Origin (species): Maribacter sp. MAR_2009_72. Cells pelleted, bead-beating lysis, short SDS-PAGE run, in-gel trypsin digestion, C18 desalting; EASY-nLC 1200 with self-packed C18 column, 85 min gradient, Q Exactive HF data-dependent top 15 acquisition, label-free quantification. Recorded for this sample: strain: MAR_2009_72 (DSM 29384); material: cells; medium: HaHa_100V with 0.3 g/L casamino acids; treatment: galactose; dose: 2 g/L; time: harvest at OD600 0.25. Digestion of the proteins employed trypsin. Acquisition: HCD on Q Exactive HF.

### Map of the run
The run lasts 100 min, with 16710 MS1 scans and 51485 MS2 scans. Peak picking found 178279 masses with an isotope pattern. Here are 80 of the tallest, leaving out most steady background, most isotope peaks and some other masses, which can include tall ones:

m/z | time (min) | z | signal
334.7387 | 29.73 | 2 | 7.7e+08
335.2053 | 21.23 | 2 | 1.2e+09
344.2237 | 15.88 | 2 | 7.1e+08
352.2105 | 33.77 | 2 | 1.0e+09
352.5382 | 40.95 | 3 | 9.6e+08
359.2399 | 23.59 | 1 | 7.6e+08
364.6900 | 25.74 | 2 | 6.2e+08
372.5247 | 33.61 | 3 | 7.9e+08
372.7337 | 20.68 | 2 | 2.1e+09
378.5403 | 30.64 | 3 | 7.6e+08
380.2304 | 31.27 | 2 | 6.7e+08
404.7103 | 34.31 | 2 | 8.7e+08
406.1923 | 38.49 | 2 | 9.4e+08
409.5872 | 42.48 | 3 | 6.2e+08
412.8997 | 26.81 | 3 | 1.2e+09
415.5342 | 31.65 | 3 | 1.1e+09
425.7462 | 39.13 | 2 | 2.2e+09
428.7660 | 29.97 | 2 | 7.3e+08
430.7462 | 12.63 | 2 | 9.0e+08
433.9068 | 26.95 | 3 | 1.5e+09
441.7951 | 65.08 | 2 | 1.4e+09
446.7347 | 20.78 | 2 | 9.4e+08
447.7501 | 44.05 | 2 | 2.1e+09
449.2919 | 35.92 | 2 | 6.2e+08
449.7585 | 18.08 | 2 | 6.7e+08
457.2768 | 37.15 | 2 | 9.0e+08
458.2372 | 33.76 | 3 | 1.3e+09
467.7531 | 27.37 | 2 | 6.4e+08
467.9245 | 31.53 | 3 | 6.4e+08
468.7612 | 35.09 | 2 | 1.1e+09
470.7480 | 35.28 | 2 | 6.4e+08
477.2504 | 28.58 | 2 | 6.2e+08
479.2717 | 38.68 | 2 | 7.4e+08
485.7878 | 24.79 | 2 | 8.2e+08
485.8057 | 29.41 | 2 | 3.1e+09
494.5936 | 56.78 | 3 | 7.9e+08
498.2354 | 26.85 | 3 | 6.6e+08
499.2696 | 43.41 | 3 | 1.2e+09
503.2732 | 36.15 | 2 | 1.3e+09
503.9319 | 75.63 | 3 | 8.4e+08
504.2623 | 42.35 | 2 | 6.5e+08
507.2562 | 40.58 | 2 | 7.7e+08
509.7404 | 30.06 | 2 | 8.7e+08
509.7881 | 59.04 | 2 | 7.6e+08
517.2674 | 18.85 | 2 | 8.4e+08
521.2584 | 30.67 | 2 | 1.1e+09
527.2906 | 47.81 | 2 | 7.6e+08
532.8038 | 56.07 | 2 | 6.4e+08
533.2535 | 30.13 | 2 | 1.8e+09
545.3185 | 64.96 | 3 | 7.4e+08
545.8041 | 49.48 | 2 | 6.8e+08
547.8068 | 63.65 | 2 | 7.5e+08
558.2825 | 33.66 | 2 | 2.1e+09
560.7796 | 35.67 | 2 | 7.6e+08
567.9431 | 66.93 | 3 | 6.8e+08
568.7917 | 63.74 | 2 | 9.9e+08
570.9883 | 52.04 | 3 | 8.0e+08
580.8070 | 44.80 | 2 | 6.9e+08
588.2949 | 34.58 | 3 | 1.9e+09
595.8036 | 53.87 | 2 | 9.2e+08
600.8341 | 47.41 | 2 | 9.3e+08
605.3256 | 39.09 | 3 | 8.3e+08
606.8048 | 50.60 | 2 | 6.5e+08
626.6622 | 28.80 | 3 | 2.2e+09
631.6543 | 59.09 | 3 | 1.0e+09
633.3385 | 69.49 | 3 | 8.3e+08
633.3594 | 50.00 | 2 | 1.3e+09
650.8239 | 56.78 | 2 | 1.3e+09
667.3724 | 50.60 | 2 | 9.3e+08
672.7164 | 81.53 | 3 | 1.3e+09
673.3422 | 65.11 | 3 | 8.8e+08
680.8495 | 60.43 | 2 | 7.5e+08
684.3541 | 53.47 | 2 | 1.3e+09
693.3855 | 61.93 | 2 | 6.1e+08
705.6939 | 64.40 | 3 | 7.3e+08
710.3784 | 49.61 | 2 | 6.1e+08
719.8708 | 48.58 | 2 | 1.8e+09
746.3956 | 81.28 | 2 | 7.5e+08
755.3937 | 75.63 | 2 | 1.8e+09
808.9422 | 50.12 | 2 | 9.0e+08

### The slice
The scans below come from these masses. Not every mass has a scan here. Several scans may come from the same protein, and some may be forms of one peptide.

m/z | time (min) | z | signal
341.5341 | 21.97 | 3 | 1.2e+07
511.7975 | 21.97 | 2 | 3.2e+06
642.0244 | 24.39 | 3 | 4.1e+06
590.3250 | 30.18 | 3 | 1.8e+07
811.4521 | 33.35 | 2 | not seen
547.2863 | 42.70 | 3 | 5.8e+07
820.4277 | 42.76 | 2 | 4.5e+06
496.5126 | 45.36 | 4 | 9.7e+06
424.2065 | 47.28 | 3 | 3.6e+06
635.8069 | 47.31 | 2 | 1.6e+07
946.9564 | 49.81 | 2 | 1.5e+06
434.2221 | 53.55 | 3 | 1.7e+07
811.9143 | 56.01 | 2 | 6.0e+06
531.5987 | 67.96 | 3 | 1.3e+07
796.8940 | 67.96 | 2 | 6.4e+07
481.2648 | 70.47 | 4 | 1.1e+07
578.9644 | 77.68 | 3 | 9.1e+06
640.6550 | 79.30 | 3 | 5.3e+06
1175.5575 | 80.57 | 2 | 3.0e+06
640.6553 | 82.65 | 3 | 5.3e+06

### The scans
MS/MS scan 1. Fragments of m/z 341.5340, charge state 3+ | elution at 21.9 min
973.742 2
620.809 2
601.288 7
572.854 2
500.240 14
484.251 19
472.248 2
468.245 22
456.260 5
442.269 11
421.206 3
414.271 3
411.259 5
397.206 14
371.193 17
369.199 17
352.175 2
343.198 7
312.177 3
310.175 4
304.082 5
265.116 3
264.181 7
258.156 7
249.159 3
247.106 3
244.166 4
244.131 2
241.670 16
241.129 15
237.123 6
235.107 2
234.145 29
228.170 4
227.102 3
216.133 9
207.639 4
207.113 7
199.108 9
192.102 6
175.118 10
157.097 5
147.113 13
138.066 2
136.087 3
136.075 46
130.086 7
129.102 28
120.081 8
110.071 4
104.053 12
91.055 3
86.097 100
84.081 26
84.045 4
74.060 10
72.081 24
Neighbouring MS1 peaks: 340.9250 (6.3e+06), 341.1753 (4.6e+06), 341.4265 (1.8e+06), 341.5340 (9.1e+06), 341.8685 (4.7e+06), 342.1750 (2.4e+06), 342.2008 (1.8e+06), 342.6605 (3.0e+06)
Fragment assignments: 147.113: y1 +K | 74.060: y1²⁺ | 234.145: y2 +S | 397.206: y3 +Y | 199.108: y3²⁺ | 468.245: y4 +A | 228.170: b2 +VK | 343.198: b3 +D | 442.269: b4 +V | 129.102: y1-H2O | 130.086: y1-NH3 | 216.133: y2-H2O | 414.271: a4 | 207.113: internal AY-CO | 235.107: internal AY | 244.131: internal KD | 72.081: immonium V | 84.081: immonium K-NH3 | 86.097: immonium L/I | 136.075: immonium Y
Call: VKDVIAYSK
Est. probability: 99%
Likely interfering peptide: TRPEIYTMGHR, charge 4, m/z 340.93; its peaks: 175.118: y1 | 258.156: b2 | 312.177: y2 | 369.199: y3 | 484.251: b4 | 500.240: y4 | 601.288: y5

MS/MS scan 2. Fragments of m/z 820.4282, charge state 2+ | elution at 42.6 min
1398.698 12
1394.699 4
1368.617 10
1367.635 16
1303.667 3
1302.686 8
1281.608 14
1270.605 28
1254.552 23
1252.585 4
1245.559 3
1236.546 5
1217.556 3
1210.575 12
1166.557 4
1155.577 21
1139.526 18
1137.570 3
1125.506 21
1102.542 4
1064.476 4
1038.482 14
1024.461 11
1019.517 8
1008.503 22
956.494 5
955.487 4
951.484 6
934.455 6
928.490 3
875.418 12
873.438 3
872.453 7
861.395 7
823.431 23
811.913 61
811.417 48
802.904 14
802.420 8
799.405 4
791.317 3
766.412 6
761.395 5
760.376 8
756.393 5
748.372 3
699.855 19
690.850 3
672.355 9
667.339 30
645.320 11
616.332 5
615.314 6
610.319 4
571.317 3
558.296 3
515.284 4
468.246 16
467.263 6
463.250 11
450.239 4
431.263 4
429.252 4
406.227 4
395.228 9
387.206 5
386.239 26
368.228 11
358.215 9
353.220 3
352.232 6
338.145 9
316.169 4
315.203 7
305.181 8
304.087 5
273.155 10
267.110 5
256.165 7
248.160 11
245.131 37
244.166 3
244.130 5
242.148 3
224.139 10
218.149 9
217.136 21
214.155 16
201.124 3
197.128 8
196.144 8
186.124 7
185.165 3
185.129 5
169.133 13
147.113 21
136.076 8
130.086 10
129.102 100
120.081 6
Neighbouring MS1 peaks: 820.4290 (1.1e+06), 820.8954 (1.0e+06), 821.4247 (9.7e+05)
Fragment assignments: 147.113: y1 +K | 218.149: y2 +A | 305.181: y3 +S | 406.227: y4 +T | 463.250: y5 +G | 610.319: y6 +F | 667.339: y7 +G | 766.412: y8 +V | 823.431: y9 +G | 951.484: y10 +Q | 1008.503: y11 +G | 1155.577: y12 +F | 1270.605: y13 +D | 1398.698: y14 +K | 699.855: y14²⁺ | 756.393: y15²⁺ +L | 242.148: b2 +QL | 129.102: y1-H2O | 130.086: y1-NH3 | 201.124: y2-NH3 | 934.455: y10-NH3 | 1137.570: y12-H2O | 1252.585: y13-H2O | 690.850: y14-H2O²⁺ | 224.139: b2-H2O | 352.232: b3-H2O | 353.220: b3-NH3 | 467.263: b4-H2O | 468.246: b4-NH3 | 615.314: b5-NH3 | 799.405: b7-H2O | 955.487: b9-H2O | 956.494: b9-NH3 | 214.155: a2 | 811.417: precursor-H2O²⁺ | 811.913: precursor-NH3²⁺ | 244.130: internal KD | 120.081: immonium F
Call: QLKDFGQGVGFGTSAK
Est. probability: 99%
Likely interfering peptide: SGKLETYTDSYFTK, charge 2, m/z 820.40; its peaks: 248.160: y2 | 273.155: b3 | 386.239: b4 | 395.228: y3 | 515.284: b5 | 616.332: b6 | 645.320: y5 | 861.395: y7 | 1024.461: y8 | 1125.506: y9 | 1245.559: b11 | 1254.552: y10 | 1367.635: y11

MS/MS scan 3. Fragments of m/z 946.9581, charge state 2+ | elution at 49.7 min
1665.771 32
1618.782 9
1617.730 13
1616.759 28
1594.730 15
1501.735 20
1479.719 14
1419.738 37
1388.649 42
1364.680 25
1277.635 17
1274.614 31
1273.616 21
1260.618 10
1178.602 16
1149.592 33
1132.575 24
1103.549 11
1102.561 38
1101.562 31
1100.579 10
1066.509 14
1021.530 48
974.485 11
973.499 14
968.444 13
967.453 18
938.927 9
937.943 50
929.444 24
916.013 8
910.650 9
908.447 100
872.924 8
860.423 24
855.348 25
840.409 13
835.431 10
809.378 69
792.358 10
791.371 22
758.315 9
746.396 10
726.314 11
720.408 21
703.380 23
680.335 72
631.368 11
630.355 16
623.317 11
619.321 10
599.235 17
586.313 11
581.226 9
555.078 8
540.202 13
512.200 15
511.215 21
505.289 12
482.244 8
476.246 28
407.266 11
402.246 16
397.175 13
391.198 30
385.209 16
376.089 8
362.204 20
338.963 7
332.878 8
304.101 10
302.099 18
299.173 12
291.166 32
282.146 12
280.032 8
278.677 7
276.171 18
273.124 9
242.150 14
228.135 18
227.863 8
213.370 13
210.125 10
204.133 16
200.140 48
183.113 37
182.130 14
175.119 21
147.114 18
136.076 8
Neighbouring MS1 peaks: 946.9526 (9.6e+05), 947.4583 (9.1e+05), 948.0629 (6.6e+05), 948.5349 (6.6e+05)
Fragment assignments: no assignments
Call: unassigned

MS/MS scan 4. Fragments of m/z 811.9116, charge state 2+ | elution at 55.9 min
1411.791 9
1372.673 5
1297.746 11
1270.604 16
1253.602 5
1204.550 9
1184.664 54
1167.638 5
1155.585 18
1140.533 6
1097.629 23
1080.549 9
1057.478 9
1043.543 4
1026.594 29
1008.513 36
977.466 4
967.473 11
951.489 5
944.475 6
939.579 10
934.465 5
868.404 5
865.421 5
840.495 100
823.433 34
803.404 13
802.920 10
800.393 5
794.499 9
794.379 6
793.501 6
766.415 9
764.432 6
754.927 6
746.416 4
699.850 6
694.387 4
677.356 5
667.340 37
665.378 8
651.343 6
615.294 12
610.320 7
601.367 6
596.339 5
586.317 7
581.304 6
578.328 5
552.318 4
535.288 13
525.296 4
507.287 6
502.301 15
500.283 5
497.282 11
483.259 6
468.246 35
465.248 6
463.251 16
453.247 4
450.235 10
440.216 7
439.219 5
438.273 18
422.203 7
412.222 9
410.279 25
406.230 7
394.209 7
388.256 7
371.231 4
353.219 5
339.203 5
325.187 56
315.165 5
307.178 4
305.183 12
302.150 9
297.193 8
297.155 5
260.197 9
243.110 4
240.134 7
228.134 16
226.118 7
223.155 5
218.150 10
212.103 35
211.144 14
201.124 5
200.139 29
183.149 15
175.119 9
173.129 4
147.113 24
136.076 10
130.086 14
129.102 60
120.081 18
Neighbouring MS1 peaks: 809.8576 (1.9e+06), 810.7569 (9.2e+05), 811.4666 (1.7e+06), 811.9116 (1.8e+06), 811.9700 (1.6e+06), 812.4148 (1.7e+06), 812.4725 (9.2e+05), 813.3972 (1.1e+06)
Compared with scan 2, the neutral mass is about 17.03 Da lighter. Recurring here: scan 2's y7, y8, y9, y10, y11, y12, y13 and y14²⁺.
Fragment assignments: 147.113: y1 +K | 218.150: y2 +A | 305.183: y3 +S | 406.230: y4 +T | 463.251: y5 +G | 610.320: y6 +F | 667.340: y7 +G | 766.415: y8 +V | 823.433: y9 +G | 412.222: y9²⁺ | 951.489: y10 +Q | 1008.513: y11 +G | 1155.585: y12 +F | 1270.604: y13 +D | 699.850: y14²⁺ +K | 353.219: b3 +[Gln->pyro-Glu]-QLK | 468.246: b4 +D | 800.393: b7 +FGQ | 129.102: y1-H2O | 130.086: y1-NH3 | 200.139: y2-H2O | 201.124: y2-NH3 | 934.465: y10-NH3 | 450.235: b4-H2O | 803.404: precursor-NH3²⁺ | 243.110: internal GQG | 120.081: immonium F
Call: [Gln->pyro-Glu]-QLKDFGQGVGFGTSAK
Est. probability: 99%
Likely interfering peptide: LPNISASVPQLNGAIK, charge 2, m/z 811.47; its peaks: 211.144: b2 | 260.197: y2 | 325.187: b3 | 388.256: y4 | 438.273: b4 | 502.301: y5 | 596.339: b6 | 840.495: y8 | 1026.594: y10 | 1097.629: y11 | 1184.664: y12 | 1297.746: y13 | 1411.791: y14

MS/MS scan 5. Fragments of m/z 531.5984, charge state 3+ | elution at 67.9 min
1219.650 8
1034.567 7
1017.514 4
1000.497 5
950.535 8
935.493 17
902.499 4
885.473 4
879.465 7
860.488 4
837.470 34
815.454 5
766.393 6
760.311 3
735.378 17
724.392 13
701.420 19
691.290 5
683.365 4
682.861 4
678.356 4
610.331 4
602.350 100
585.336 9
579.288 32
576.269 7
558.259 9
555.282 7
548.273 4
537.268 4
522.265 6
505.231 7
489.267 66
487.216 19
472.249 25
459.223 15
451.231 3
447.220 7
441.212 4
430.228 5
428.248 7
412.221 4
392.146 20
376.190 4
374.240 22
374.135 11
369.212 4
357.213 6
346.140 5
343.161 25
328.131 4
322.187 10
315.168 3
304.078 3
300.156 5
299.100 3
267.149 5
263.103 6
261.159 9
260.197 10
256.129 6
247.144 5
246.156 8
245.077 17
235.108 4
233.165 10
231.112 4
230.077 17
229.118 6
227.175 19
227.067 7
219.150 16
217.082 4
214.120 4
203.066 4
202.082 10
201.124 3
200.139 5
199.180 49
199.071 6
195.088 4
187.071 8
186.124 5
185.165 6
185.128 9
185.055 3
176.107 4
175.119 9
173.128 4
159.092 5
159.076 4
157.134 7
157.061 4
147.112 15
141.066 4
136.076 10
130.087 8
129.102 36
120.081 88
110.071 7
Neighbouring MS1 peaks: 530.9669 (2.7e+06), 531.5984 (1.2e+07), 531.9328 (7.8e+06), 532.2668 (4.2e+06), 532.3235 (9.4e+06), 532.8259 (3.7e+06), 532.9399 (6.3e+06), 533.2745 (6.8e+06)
Fragment assignments: 147.112: y1 +K | 260.197: y2 +L | 374.240: y3 +N | 489.267: y4 +D | 602.350: y5 +I | 701.420: y6 +V | 815.454: y7 +N | 902.499: y8 +S | 1017.514: y9 +D | 245.077: b2 +ED | 392.146: b3 +F | 505.231: b4 +L | 576.269: b5 +A | 691.290: b6 +D | 129.102: y1-H2O | 130.087: y1-NH3 | 357.213: y3-NH3 | 885.473: y8-NH3 | 1000.497: y9-NH3 | 227.067: b2-H2O | 374.135: b3-H2O | 487.216: b4-H2O | 558.259: b5-H2O | 760.311: b7-H2O | 217.082: a2 | 548.273: a5 | 157.134: internal LA-CO | 159.076: internal AD-CO | 185.055: internal DS-H2O | 185.128: internal LA | 186.124: internal NV-CO | 187.071: internal AD | 201.124: internal ID-CO | 202.082: internal SN | 203.066: internal DS | 214.120: internal NV | 229.118: internal ID | 230.077: internal DN | 233.165: internal FL-CO | 235.108: internal DF-CO | 261.159: internal FL | 263.103: internal DF | 300.156: internal LAD | 343.161: internal IDN | 120.081: immonium F
Call: EDFLADSNVIDNLK
Est. probability: 99%
Likely interfering peptide: LLSDKVSIGVGAEFR, charge 3, m/z 530.97; its peaks: 175.119: y1 | 227.175: b2 | 322.187: y2 | 451.231: y3 | 522.265: y4 | 579.288: y5 | 678.356: y6 | 735.378: y7 | 935.493: y9 | 1034.567: y10

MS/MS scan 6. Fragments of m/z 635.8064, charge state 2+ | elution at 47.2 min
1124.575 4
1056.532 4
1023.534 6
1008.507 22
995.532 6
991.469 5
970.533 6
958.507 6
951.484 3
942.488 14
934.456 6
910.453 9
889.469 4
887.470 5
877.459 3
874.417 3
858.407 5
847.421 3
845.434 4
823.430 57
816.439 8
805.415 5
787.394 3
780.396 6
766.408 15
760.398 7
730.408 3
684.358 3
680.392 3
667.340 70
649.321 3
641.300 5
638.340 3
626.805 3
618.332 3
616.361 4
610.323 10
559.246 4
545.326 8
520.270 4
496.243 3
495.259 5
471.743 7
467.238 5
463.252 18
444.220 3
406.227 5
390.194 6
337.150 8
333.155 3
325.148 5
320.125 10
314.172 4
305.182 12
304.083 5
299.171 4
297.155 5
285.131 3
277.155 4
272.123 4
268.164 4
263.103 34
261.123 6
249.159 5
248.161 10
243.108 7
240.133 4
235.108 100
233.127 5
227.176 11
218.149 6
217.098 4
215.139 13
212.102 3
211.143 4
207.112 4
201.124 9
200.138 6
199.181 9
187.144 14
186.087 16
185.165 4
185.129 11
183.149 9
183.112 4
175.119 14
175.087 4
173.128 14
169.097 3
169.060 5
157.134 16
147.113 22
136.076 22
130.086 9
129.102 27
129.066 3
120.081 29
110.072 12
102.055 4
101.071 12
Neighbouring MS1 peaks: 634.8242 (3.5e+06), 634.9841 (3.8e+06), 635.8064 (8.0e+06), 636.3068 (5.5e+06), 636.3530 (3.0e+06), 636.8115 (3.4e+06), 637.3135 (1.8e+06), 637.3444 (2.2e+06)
Against scan 2, this peptide measures about 369.24 Da lighter. Recurring here: that scan's y4, y5, y6, y7, y8, y9, y10 and y11.
Fragment assignments: 147.113: y1 +K | 218.149: y2 +A | 305.182: y3 +S | 406.227: y4 +T | 463.252: y5 +G | 610.323: y6 +F | 667.340: y7 +G | 766.408: y8 +V | 823.430: y9 +G | 951.484: y10 +Q | 1008.507: y11 +G | 263.103: b2 +DF | 320.125: b3 +G | 129.102: y1-H2O | 130.086: y1-NH3 | 200.138: y2-H2O | 201.124: y2-NH3 | 297.155: y6-NH3²⁺ | 649.321: y7-H2O | 805.415: y9-H2O | 934.456: y10-NH3 | 467.238: y10-H2O²⁺ | 991.469: y11-NH3 | 496.243: y11-NH3²⁺ | 235.108: a2 | 626.805: precursor-H2O²⁺ | 186.087: internal GQ | 243.108: internal GQG | 333.155: internal FGQ | 101.071: immonium Q | 120.081: immonium F
Call: DFGQGVGFGTSAK
Est. probability: 99%

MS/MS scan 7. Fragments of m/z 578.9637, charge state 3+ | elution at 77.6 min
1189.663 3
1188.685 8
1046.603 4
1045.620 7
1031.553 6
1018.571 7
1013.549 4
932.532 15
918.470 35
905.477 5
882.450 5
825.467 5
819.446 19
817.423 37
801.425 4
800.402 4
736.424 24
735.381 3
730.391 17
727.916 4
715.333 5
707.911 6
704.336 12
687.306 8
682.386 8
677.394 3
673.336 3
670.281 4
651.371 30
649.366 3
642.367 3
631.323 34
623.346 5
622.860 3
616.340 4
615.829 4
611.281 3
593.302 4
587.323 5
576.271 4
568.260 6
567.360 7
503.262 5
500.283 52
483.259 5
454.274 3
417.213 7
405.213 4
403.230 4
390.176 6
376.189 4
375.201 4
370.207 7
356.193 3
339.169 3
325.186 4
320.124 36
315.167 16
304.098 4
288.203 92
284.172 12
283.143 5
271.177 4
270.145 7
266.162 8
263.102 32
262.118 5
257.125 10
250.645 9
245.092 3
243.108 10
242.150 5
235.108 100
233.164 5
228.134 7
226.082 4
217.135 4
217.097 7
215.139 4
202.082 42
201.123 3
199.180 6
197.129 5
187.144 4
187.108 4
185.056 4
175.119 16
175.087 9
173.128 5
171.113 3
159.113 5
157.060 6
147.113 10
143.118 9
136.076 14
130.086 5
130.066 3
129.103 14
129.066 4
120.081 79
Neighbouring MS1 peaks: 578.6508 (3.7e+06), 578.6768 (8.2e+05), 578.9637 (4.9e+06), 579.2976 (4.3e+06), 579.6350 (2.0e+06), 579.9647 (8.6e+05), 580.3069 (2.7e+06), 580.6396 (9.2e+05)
Fragment assignments: 175.119: y1 +R | 288.203: y2 +L | 403.230: y3 +D | 500.283: y4 +P | 250.645: y4²⁺ | 631.323: y5 +M | 730.391: y6 +V | 1031.553: y9 +LTS | 202.082: b2 +SN | 315.167: b3 +L | 704.336: b6 +FNQ | 817.423: b7 +L | 918.470: b8 +T | 271.177: y2-NH3 | 483.259: y4-NH3 | 1013.549: y9-H2O | 185.056: b2-NH3 | 687.306: b6-NH3 | 800.402: b7-NH3 | 159.113: internal SV-CO | 187.108: internal SV | 187.144: internal LT-CO | 197.129: internal LT-H2O | 215.139: internal LT | 228.134: internal NL | 242.150: internal QL | 243.108: internal NQ | 262.118: internal FN | 356.193: internal NQL | 375.201: internal NLF | 390.176: internal FNQ | 503.262: internal LFNQ | 120.081: immonium F
Call: SNLFNQLTSVMPDLR
Est. probability: 99%
Likely interfering peptide: DFGIGAQILHDLGIHK, charge 3, m/z 578.65; its peaks: 147.113: y1 | 263.102: b2 | 284.172: y2 | 320.124: b3 | 454.274: y4 | 567.360: y5 | 682.386: y6 | 819.446: y7 | 932.532: y8 | 1045.620: y9

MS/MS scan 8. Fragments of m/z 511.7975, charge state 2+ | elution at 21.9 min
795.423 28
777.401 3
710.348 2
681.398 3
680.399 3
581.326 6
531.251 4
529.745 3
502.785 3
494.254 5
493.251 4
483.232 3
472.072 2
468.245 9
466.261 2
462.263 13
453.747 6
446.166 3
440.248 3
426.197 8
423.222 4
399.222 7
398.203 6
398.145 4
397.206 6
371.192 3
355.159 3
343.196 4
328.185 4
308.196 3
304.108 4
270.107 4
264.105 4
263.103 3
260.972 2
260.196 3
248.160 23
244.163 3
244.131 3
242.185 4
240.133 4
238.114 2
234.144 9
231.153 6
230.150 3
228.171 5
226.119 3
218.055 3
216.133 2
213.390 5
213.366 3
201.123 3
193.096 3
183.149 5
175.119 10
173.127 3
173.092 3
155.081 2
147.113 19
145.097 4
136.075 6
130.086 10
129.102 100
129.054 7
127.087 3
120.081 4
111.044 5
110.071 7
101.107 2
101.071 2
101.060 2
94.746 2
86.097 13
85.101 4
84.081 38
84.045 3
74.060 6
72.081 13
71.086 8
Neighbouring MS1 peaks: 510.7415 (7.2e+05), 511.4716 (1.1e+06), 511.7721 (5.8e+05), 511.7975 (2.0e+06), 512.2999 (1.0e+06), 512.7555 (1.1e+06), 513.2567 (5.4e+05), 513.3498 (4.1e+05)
The same neutral mass as scan 1, in a different charge state and at about the same time. Recurring here: scan 1's b2, b3, y1, y2, y3 and y4.
Fragment assignments: 147.113: y1 +K | 234.144: y2 +S | 397.206: y3 +Y | 468.245: y4 +A | 581.326: y5 +I | 680.399: y6 +V | 795.423: y7 +D | 462.263: y8²⁺ +K | 228.171: b2 +VK | 343.196: b3 +D | 129.102: y1-H2O | 130.086: y1-NH3 | 216.133: y2-H2O | 453.747: y8-NH3²⁺ | 502.785: precursor-H2O²⁺ | 328.185: internal DVI | 399.222: internal DVIA | 72.081: immonium V | 84.081: immonium K-NH3 | 86.097: immonium L/I | 101.107: immonium K | 136.075: immonium Y
Call: VKDVIAYSK
Est. probability: 99%

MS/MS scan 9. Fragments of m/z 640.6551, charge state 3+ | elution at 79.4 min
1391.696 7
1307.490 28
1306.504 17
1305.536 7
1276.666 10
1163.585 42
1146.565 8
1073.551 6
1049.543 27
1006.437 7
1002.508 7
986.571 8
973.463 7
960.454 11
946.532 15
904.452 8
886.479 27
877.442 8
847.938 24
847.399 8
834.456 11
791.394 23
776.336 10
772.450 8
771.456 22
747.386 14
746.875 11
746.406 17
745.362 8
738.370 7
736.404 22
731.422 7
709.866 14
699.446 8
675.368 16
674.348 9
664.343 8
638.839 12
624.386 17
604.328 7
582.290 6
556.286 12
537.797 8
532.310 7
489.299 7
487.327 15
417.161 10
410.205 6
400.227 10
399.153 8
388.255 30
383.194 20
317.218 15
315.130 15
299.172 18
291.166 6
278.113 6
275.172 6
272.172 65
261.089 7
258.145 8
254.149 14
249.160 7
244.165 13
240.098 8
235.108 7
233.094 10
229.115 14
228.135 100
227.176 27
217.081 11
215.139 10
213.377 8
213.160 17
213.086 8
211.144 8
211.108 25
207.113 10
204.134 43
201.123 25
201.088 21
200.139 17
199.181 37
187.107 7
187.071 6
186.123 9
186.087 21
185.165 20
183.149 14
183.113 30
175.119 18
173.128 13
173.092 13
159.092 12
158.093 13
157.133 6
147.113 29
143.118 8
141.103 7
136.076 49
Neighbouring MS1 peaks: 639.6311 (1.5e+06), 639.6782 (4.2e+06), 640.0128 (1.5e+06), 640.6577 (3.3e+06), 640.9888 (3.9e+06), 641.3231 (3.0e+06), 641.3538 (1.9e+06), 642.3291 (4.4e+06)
Fragment assignments: no assignments
Call: not identified

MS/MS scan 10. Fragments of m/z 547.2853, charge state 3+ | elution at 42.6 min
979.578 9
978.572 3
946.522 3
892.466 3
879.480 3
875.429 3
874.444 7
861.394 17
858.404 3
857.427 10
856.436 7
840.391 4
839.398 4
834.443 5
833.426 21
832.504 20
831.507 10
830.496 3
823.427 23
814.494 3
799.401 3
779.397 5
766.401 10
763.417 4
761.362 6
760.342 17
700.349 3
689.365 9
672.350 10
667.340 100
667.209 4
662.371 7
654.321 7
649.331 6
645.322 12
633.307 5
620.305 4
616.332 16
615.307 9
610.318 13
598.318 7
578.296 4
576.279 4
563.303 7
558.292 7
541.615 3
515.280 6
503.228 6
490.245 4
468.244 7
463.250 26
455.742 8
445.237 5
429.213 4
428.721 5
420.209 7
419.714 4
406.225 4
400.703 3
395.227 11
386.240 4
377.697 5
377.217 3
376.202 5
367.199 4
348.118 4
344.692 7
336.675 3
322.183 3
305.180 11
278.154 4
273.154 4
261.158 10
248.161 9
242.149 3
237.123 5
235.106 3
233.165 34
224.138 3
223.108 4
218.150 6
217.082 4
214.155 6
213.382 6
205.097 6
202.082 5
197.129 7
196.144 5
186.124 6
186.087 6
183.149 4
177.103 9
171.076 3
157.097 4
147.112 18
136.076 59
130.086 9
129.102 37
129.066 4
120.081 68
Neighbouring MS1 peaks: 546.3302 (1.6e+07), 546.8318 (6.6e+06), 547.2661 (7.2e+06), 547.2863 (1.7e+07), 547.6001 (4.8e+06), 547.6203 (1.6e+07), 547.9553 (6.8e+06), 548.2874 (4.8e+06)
Same neutral mass as scan 2, at another charge and at about the same time. Recurring here: that scan's y2, y3, y4, y5, y6, y7, y8 and y9.
Fragment assignments: 147.112: y1 +K | 218.150: y2 +A | 305.180: y3 +S | 406.225: y4 +T | 463.250: y5 +G | 610.318: y6 +F | 667.340: y7 +G | 766.401: y8 +V | 823.427: y9 +G | 578.296: y12²⁺ +FGQ | 242.149: b2 +QL | 689.365: b6 | 874.444: b8 +QG | 129.102: y1-H2O | 130.086: y1-NH3 | 445.237: y5-H2O | 649.331: y7-H2O | 224.138: b2-H2O | 468.244: b4-NH3 | 615.307: b5-NH3 | 336.675: b6-NH3²⁺ | 799.401: b7-H2O | 400.703: b7-NH3²⁺ | 856.436: b8-H2O | 857.427: b8-NH3 | 428.721: b8-H2O²⁺ | 429.213: b8-NH3²⁺ | 214.155: a2 | 541.615: precursor-NH3³⁺ | 157.097: internal GV | 177.103: internal FG-CO | 186.087: internal GQ | 205.097: internal FG | 120.081: immonium F
Call: QLKDFGQGVGFGTSAK
Est. probability: 99%

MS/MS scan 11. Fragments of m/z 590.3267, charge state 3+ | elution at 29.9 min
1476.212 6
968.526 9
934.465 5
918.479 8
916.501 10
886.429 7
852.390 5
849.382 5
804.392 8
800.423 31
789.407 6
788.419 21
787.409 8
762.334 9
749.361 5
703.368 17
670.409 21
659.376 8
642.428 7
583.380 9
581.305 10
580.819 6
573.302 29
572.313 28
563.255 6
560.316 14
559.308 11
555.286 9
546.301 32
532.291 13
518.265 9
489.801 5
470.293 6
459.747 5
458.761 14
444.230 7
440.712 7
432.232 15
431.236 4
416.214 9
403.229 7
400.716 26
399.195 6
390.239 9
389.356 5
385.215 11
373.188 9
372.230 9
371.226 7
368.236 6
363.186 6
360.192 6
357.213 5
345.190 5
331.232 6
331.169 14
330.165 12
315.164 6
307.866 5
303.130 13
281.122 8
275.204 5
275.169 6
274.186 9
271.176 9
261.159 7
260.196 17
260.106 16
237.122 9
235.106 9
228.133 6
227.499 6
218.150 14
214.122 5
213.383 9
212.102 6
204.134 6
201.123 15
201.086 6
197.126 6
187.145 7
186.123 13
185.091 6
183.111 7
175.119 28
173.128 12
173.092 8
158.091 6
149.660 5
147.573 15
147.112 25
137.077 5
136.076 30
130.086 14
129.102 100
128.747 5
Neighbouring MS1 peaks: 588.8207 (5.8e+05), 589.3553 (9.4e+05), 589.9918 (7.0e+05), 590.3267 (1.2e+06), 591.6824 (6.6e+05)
Fragment assignments: 147.112: y1 +K | 275.169: y2 +Q | 703.368: y7 | 800.423: y8 +P | 400.716: y8²⁺ | 357.213: b3 +KVE | 470.293: b4 +I | 583.380: b5 +L | 670.409: b6 +S | 968.526: b9 +PSN | 129.102: y1-H2O | 130.086: y1-NH3 | 572.313: y6-NH3 | 581.305: b11-H2O²⁺
Call: KVEILSPSNPNASGVQK picked at isotope +1
Est. probability: 99%

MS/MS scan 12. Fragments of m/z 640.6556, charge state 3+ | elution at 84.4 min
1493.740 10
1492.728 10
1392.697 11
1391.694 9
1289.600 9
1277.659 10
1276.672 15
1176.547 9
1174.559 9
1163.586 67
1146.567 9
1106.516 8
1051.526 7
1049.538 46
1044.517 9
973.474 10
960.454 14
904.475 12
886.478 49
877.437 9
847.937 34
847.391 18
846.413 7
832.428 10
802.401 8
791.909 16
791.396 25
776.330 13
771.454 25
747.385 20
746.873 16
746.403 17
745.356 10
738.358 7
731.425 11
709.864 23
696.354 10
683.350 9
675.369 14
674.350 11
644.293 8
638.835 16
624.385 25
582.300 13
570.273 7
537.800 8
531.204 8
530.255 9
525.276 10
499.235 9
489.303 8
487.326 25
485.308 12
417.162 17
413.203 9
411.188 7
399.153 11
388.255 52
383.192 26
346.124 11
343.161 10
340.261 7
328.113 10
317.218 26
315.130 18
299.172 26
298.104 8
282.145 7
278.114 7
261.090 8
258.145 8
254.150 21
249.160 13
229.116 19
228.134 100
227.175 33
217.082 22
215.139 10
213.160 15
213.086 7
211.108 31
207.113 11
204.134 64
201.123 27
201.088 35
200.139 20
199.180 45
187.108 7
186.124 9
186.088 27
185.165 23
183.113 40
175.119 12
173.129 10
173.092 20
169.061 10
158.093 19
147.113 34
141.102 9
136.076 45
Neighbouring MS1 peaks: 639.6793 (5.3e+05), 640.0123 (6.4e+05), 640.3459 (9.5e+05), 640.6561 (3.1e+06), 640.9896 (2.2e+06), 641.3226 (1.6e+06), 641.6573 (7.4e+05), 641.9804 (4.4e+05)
Fragment assignments: no assignments
Call: unknown

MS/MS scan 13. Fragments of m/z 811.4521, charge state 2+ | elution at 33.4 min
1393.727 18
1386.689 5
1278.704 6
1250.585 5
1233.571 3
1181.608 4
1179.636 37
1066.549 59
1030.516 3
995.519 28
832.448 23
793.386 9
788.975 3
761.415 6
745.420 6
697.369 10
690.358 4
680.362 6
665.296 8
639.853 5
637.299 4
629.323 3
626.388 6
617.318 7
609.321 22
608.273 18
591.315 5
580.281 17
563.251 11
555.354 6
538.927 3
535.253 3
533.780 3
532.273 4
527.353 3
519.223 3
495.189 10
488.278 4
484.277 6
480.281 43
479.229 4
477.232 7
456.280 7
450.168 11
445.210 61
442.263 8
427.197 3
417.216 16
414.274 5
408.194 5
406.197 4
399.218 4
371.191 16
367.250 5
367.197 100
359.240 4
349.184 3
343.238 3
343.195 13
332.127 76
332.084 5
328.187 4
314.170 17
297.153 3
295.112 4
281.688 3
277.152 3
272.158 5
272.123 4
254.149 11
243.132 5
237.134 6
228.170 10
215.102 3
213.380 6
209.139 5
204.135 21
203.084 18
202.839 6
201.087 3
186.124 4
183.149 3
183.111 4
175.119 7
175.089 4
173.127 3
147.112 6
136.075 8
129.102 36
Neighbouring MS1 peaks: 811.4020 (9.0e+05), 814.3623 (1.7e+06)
Fragment assignments: 175.119: y1 +R | 359.240: y3 +AL | 488.278: y4 +E | 617.318: y5 +E | 745.420: y6 +K | 832.448: y7 +S | 995.519: y8 +Y | 1066.549: y9 +A | 533.780: y9²⁺ | 1179.636: y10 +I | 1278.704: y11 +V | 639.853: y11²⁺ | 1393.727: y12 +D | 697.369: y12²⁺ | 761.415: y13²⁺ +K | 228.170: b2 +VK | 343.195: b3 +D | 442.263: b4 +V | 555.354: b5 +I | 626.388: b6 +A | 527.353: a5 | 314.170: internal EAL | 328.187: internal DVI | 456.280: internal KDVI | 136.075: immonium Y
Call: VKDVIAYSKEEALR picked at isotope +1
Est. probability: 99%

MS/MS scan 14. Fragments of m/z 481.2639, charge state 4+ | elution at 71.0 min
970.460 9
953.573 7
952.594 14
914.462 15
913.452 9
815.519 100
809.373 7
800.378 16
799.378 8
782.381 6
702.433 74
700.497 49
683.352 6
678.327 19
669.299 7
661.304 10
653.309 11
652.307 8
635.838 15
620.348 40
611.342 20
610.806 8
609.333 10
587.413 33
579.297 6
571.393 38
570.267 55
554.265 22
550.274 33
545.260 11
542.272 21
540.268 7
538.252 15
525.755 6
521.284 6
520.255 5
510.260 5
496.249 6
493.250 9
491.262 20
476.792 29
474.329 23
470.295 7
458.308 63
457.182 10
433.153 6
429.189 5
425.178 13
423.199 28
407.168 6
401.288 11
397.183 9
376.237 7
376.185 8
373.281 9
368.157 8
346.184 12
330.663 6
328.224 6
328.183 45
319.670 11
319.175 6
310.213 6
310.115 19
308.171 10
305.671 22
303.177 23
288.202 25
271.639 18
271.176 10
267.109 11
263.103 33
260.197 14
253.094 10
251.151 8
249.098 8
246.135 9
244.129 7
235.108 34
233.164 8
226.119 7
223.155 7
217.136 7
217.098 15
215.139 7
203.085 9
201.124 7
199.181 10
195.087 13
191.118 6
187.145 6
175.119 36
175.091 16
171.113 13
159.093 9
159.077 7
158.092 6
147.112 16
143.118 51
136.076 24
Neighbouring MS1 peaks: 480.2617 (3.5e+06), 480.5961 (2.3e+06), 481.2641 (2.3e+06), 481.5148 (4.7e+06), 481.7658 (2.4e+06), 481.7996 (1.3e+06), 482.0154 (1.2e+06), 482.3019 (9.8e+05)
Fragment assignments: 175.119: y1 +R | 288.202: y2 +L | 401.288: y3 +L | 458.308: y4 +G | 571.393: y5 +L | 702.433: y6 +M | 815.519: y7 +L | 476.792: y8²⁺ +H | 620.348: y11²⁺ +GTE | 171.113: b2 +LG | 308.171: b3 +H | 423.199: b4 +D | 570.267: b5 +F | 683.352: b6 +I | 970.460: b9 +GTE | 554.265: b10²⁺ +H | 610.806: b11²⁺ +L | 158.092: y1-NH3 | 271.176: y2-NH3 | 611.342: y11-H2O²⁺ | 545.260: b10-H2O²⁺ | 143.118: a2 | 542.272: a5 | 159.077: internal GT | 195.087: internal GH | 223.155: internal HL-CO | 235.108: internal DF-CO | 249.098: internal EH-H2O | 251.151: internal HL | 253.094: internal HD | 263.103: internal DF | 267.109: internal EH | 310.115: internal GHD | 368.157: internal TEH | 376.185: internal DFI | 425.178: internal GTEH | 457.182: internal GHDF
Call: LGHDFIGTEHLMLGLLR
Est. probability: 99%

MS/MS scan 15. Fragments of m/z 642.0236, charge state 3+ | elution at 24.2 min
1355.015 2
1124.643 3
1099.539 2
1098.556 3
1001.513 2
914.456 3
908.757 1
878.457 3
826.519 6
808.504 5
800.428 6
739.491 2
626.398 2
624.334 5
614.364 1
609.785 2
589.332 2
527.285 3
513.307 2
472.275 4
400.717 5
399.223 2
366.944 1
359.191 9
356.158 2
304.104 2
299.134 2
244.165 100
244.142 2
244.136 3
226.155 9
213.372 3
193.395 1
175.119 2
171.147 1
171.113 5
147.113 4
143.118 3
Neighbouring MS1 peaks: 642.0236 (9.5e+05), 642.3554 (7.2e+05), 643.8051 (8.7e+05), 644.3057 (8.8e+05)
Fragment assignments: 147.113: y1 +K | 589.332: y6 | 800.428: y8 +PN | 400.717: y8²⁺ | 914.456: y9 +N | 1001.513: y10 +S | 1098.556: y11 +P | 513.307: b4 | 626.398: b5 +I | 739.491: b6 +L | 826.519: b7 +S | 1124.643: b10 +PSN | 808.504: b7-H2O | 299.134: internal PSN
Call: RKVEILSPSNPNASGVQK
Est. probability: 99%

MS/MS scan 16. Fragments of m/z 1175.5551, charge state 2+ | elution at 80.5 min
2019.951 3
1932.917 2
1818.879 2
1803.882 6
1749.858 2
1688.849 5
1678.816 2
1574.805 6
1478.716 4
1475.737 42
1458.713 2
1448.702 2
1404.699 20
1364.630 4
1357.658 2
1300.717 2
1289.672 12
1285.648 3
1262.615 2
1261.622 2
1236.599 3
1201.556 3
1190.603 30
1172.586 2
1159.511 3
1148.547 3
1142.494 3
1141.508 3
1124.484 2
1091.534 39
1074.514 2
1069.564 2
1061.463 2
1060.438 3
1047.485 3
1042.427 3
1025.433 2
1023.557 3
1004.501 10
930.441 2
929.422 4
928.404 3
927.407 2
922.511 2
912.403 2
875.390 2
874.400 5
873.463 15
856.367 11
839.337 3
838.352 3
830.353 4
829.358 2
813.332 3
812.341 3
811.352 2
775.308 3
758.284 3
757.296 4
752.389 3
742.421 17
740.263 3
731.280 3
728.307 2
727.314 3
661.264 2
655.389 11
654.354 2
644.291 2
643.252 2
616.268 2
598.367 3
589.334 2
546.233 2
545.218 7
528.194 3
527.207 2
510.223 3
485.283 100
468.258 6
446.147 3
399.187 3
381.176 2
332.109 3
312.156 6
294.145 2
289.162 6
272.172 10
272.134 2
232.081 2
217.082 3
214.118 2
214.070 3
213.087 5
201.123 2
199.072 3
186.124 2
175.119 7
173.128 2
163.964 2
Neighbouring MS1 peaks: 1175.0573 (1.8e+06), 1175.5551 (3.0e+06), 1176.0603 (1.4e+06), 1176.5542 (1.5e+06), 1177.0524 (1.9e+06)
Fragment assignments: 175.119: y1 +R | 289.162: y2 +N | 485.283: y4 +PV | 598.367: y5 +I | 655.389: y6 +G | 742.421: y7 +S | 873.463: y8 +M | 1004.501: y9 +M | 1091.534: y10 +S | 1190.603: y11 +V | 1289.672: y12 +V | 1404.699: y13 +D | 1475.737: y14 +A | 1574.805: y15 +V | 1688.849: y16 +N | 1803.882: y17 +D | 1932.917: y18 +E | 2019.951: y19 +S | 661.264: b6 | 775.308: b7 +N | 1060.438: b10 +VAD | 1159.511: b11 +V | 272.134: y2-NH3 | 468.258: y4-NH3 | 1074.514: y10-NH3 | 1172.586: y11-H2O | 1458.713: y14-NH3 | 213.087: b2-H2O | 312.156: b3-H2O | 399.187: b4-H2O | 643.252: b6-H2O | 757.296: b7-H2O | 758.284: b7-NH3 | 856.367: b8-H2O | 927.407: b9-H2O | 1042.427: b10-H2O | 1141.508: b11-H2O | 1142.494: b11-NH3 | 173.128: internal TV-CO | 186.124: internal NV-CO | 199.072: internal SE-H2O | 201.123: internal TV | 214.118: internal NV | 217.082: internal SE | 332.109: internal SED | 928.404: b9-H2O 13C
Call: ETVSEDNVADVVSMMSGIPVNR picked at isotope +1
Est. probability: 99%

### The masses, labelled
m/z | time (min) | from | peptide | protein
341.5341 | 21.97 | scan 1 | VKDVIAYSK | ATP-dependent Clp protease ATP-binding subunit ClpC (A0A1H4IZZ7)
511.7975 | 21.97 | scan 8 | VKDVIAYSK | ATP-dependent Clp protease ATP-binding subunit ClpC (A0A1H4IZZ7)
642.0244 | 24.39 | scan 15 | RKVEILSPSNPNASGVQK | ATP-dependent Clp protease ATP-binding subunit ClpC (A0A1H4IZZ7)
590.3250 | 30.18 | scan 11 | KVEILSPSNPNASGVQK picked at isotope +1 | ATP-dependent Clp protease ATP-binding subunit ClpC (A0A1H4IZZ7)
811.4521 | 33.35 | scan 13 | VKDVIAYSKEEALR picked at isotope +1 | ATP-dependent Clp protease ATP-binding subunit ClpC (A0A1H4IZZ7)
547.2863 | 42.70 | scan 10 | QLKDFGQGVGFGTSAK | a variant or close relative of ATP-dependent Clp protease ATP-binding subunit ClpC (A0A1H4IZZ7)
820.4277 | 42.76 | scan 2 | QLKDFGQGVGFGTSAK | a variant or close relative of ATP-dependent Clp protease ATP-binding subunit ClpC (A0A1H4IZZ7)
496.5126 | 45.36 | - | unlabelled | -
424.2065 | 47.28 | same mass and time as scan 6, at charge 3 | DFGQGVGFGTSAK | a variant or close relative of ATP-dependent Clp protease ATP-binding subunit ClpC (A0A1H4IZZ7)
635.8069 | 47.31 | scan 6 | DFGQGVGFGTSAK | a variant or close relative of ATP-dependent Clp protease ATP-binding subunit ClpC (A0A1H4IZZ7)
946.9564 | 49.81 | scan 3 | unlabelled | -
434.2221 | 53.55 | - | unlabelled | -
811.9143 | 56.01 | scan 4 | [Gln->pyro-Glu]-QLKDFGQGVGFGTSAK | a variant or close relative of ATP-dependent Clp protease ATP-binding subunit ClpC (A0A1H4IZZ7)
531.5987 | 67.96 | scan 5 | EDFLADSNVIDNLK | -
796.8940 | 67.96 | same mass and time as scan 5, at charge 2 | EDFLADSNVIDNLK | -
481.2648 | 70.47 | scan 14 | LGHDFIGTEHLMLGLLR | ATP-dependent Clp protease ATP-binding subunit ClpC (A0A1H4IZZ7)
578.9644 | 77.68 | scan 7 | SNLFNQLTSVMPDLR | -
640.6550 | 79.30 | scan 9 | unlabelled | -
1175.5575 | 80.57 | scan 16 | ETVSEDNVADVVSMMSGIPVNR picked at isotope +1 | a variant or close relative of ATP-dependent Clp protease ATP-binding subunit ClpC (A0A1H4IZZ7)
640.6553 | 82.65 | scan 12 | unlabelled | -

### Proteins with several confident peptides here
- Scans 1, 2, 4, 6, 8, 10, 11, 13, 14, 15 and 16: 8 peptides of ATP-dependent Clp protease ATP-binding subunit ClpC (SAMN05192540_0023, A0A1H4IZZ7, Maribacter dokdonensis) or of its close relatives.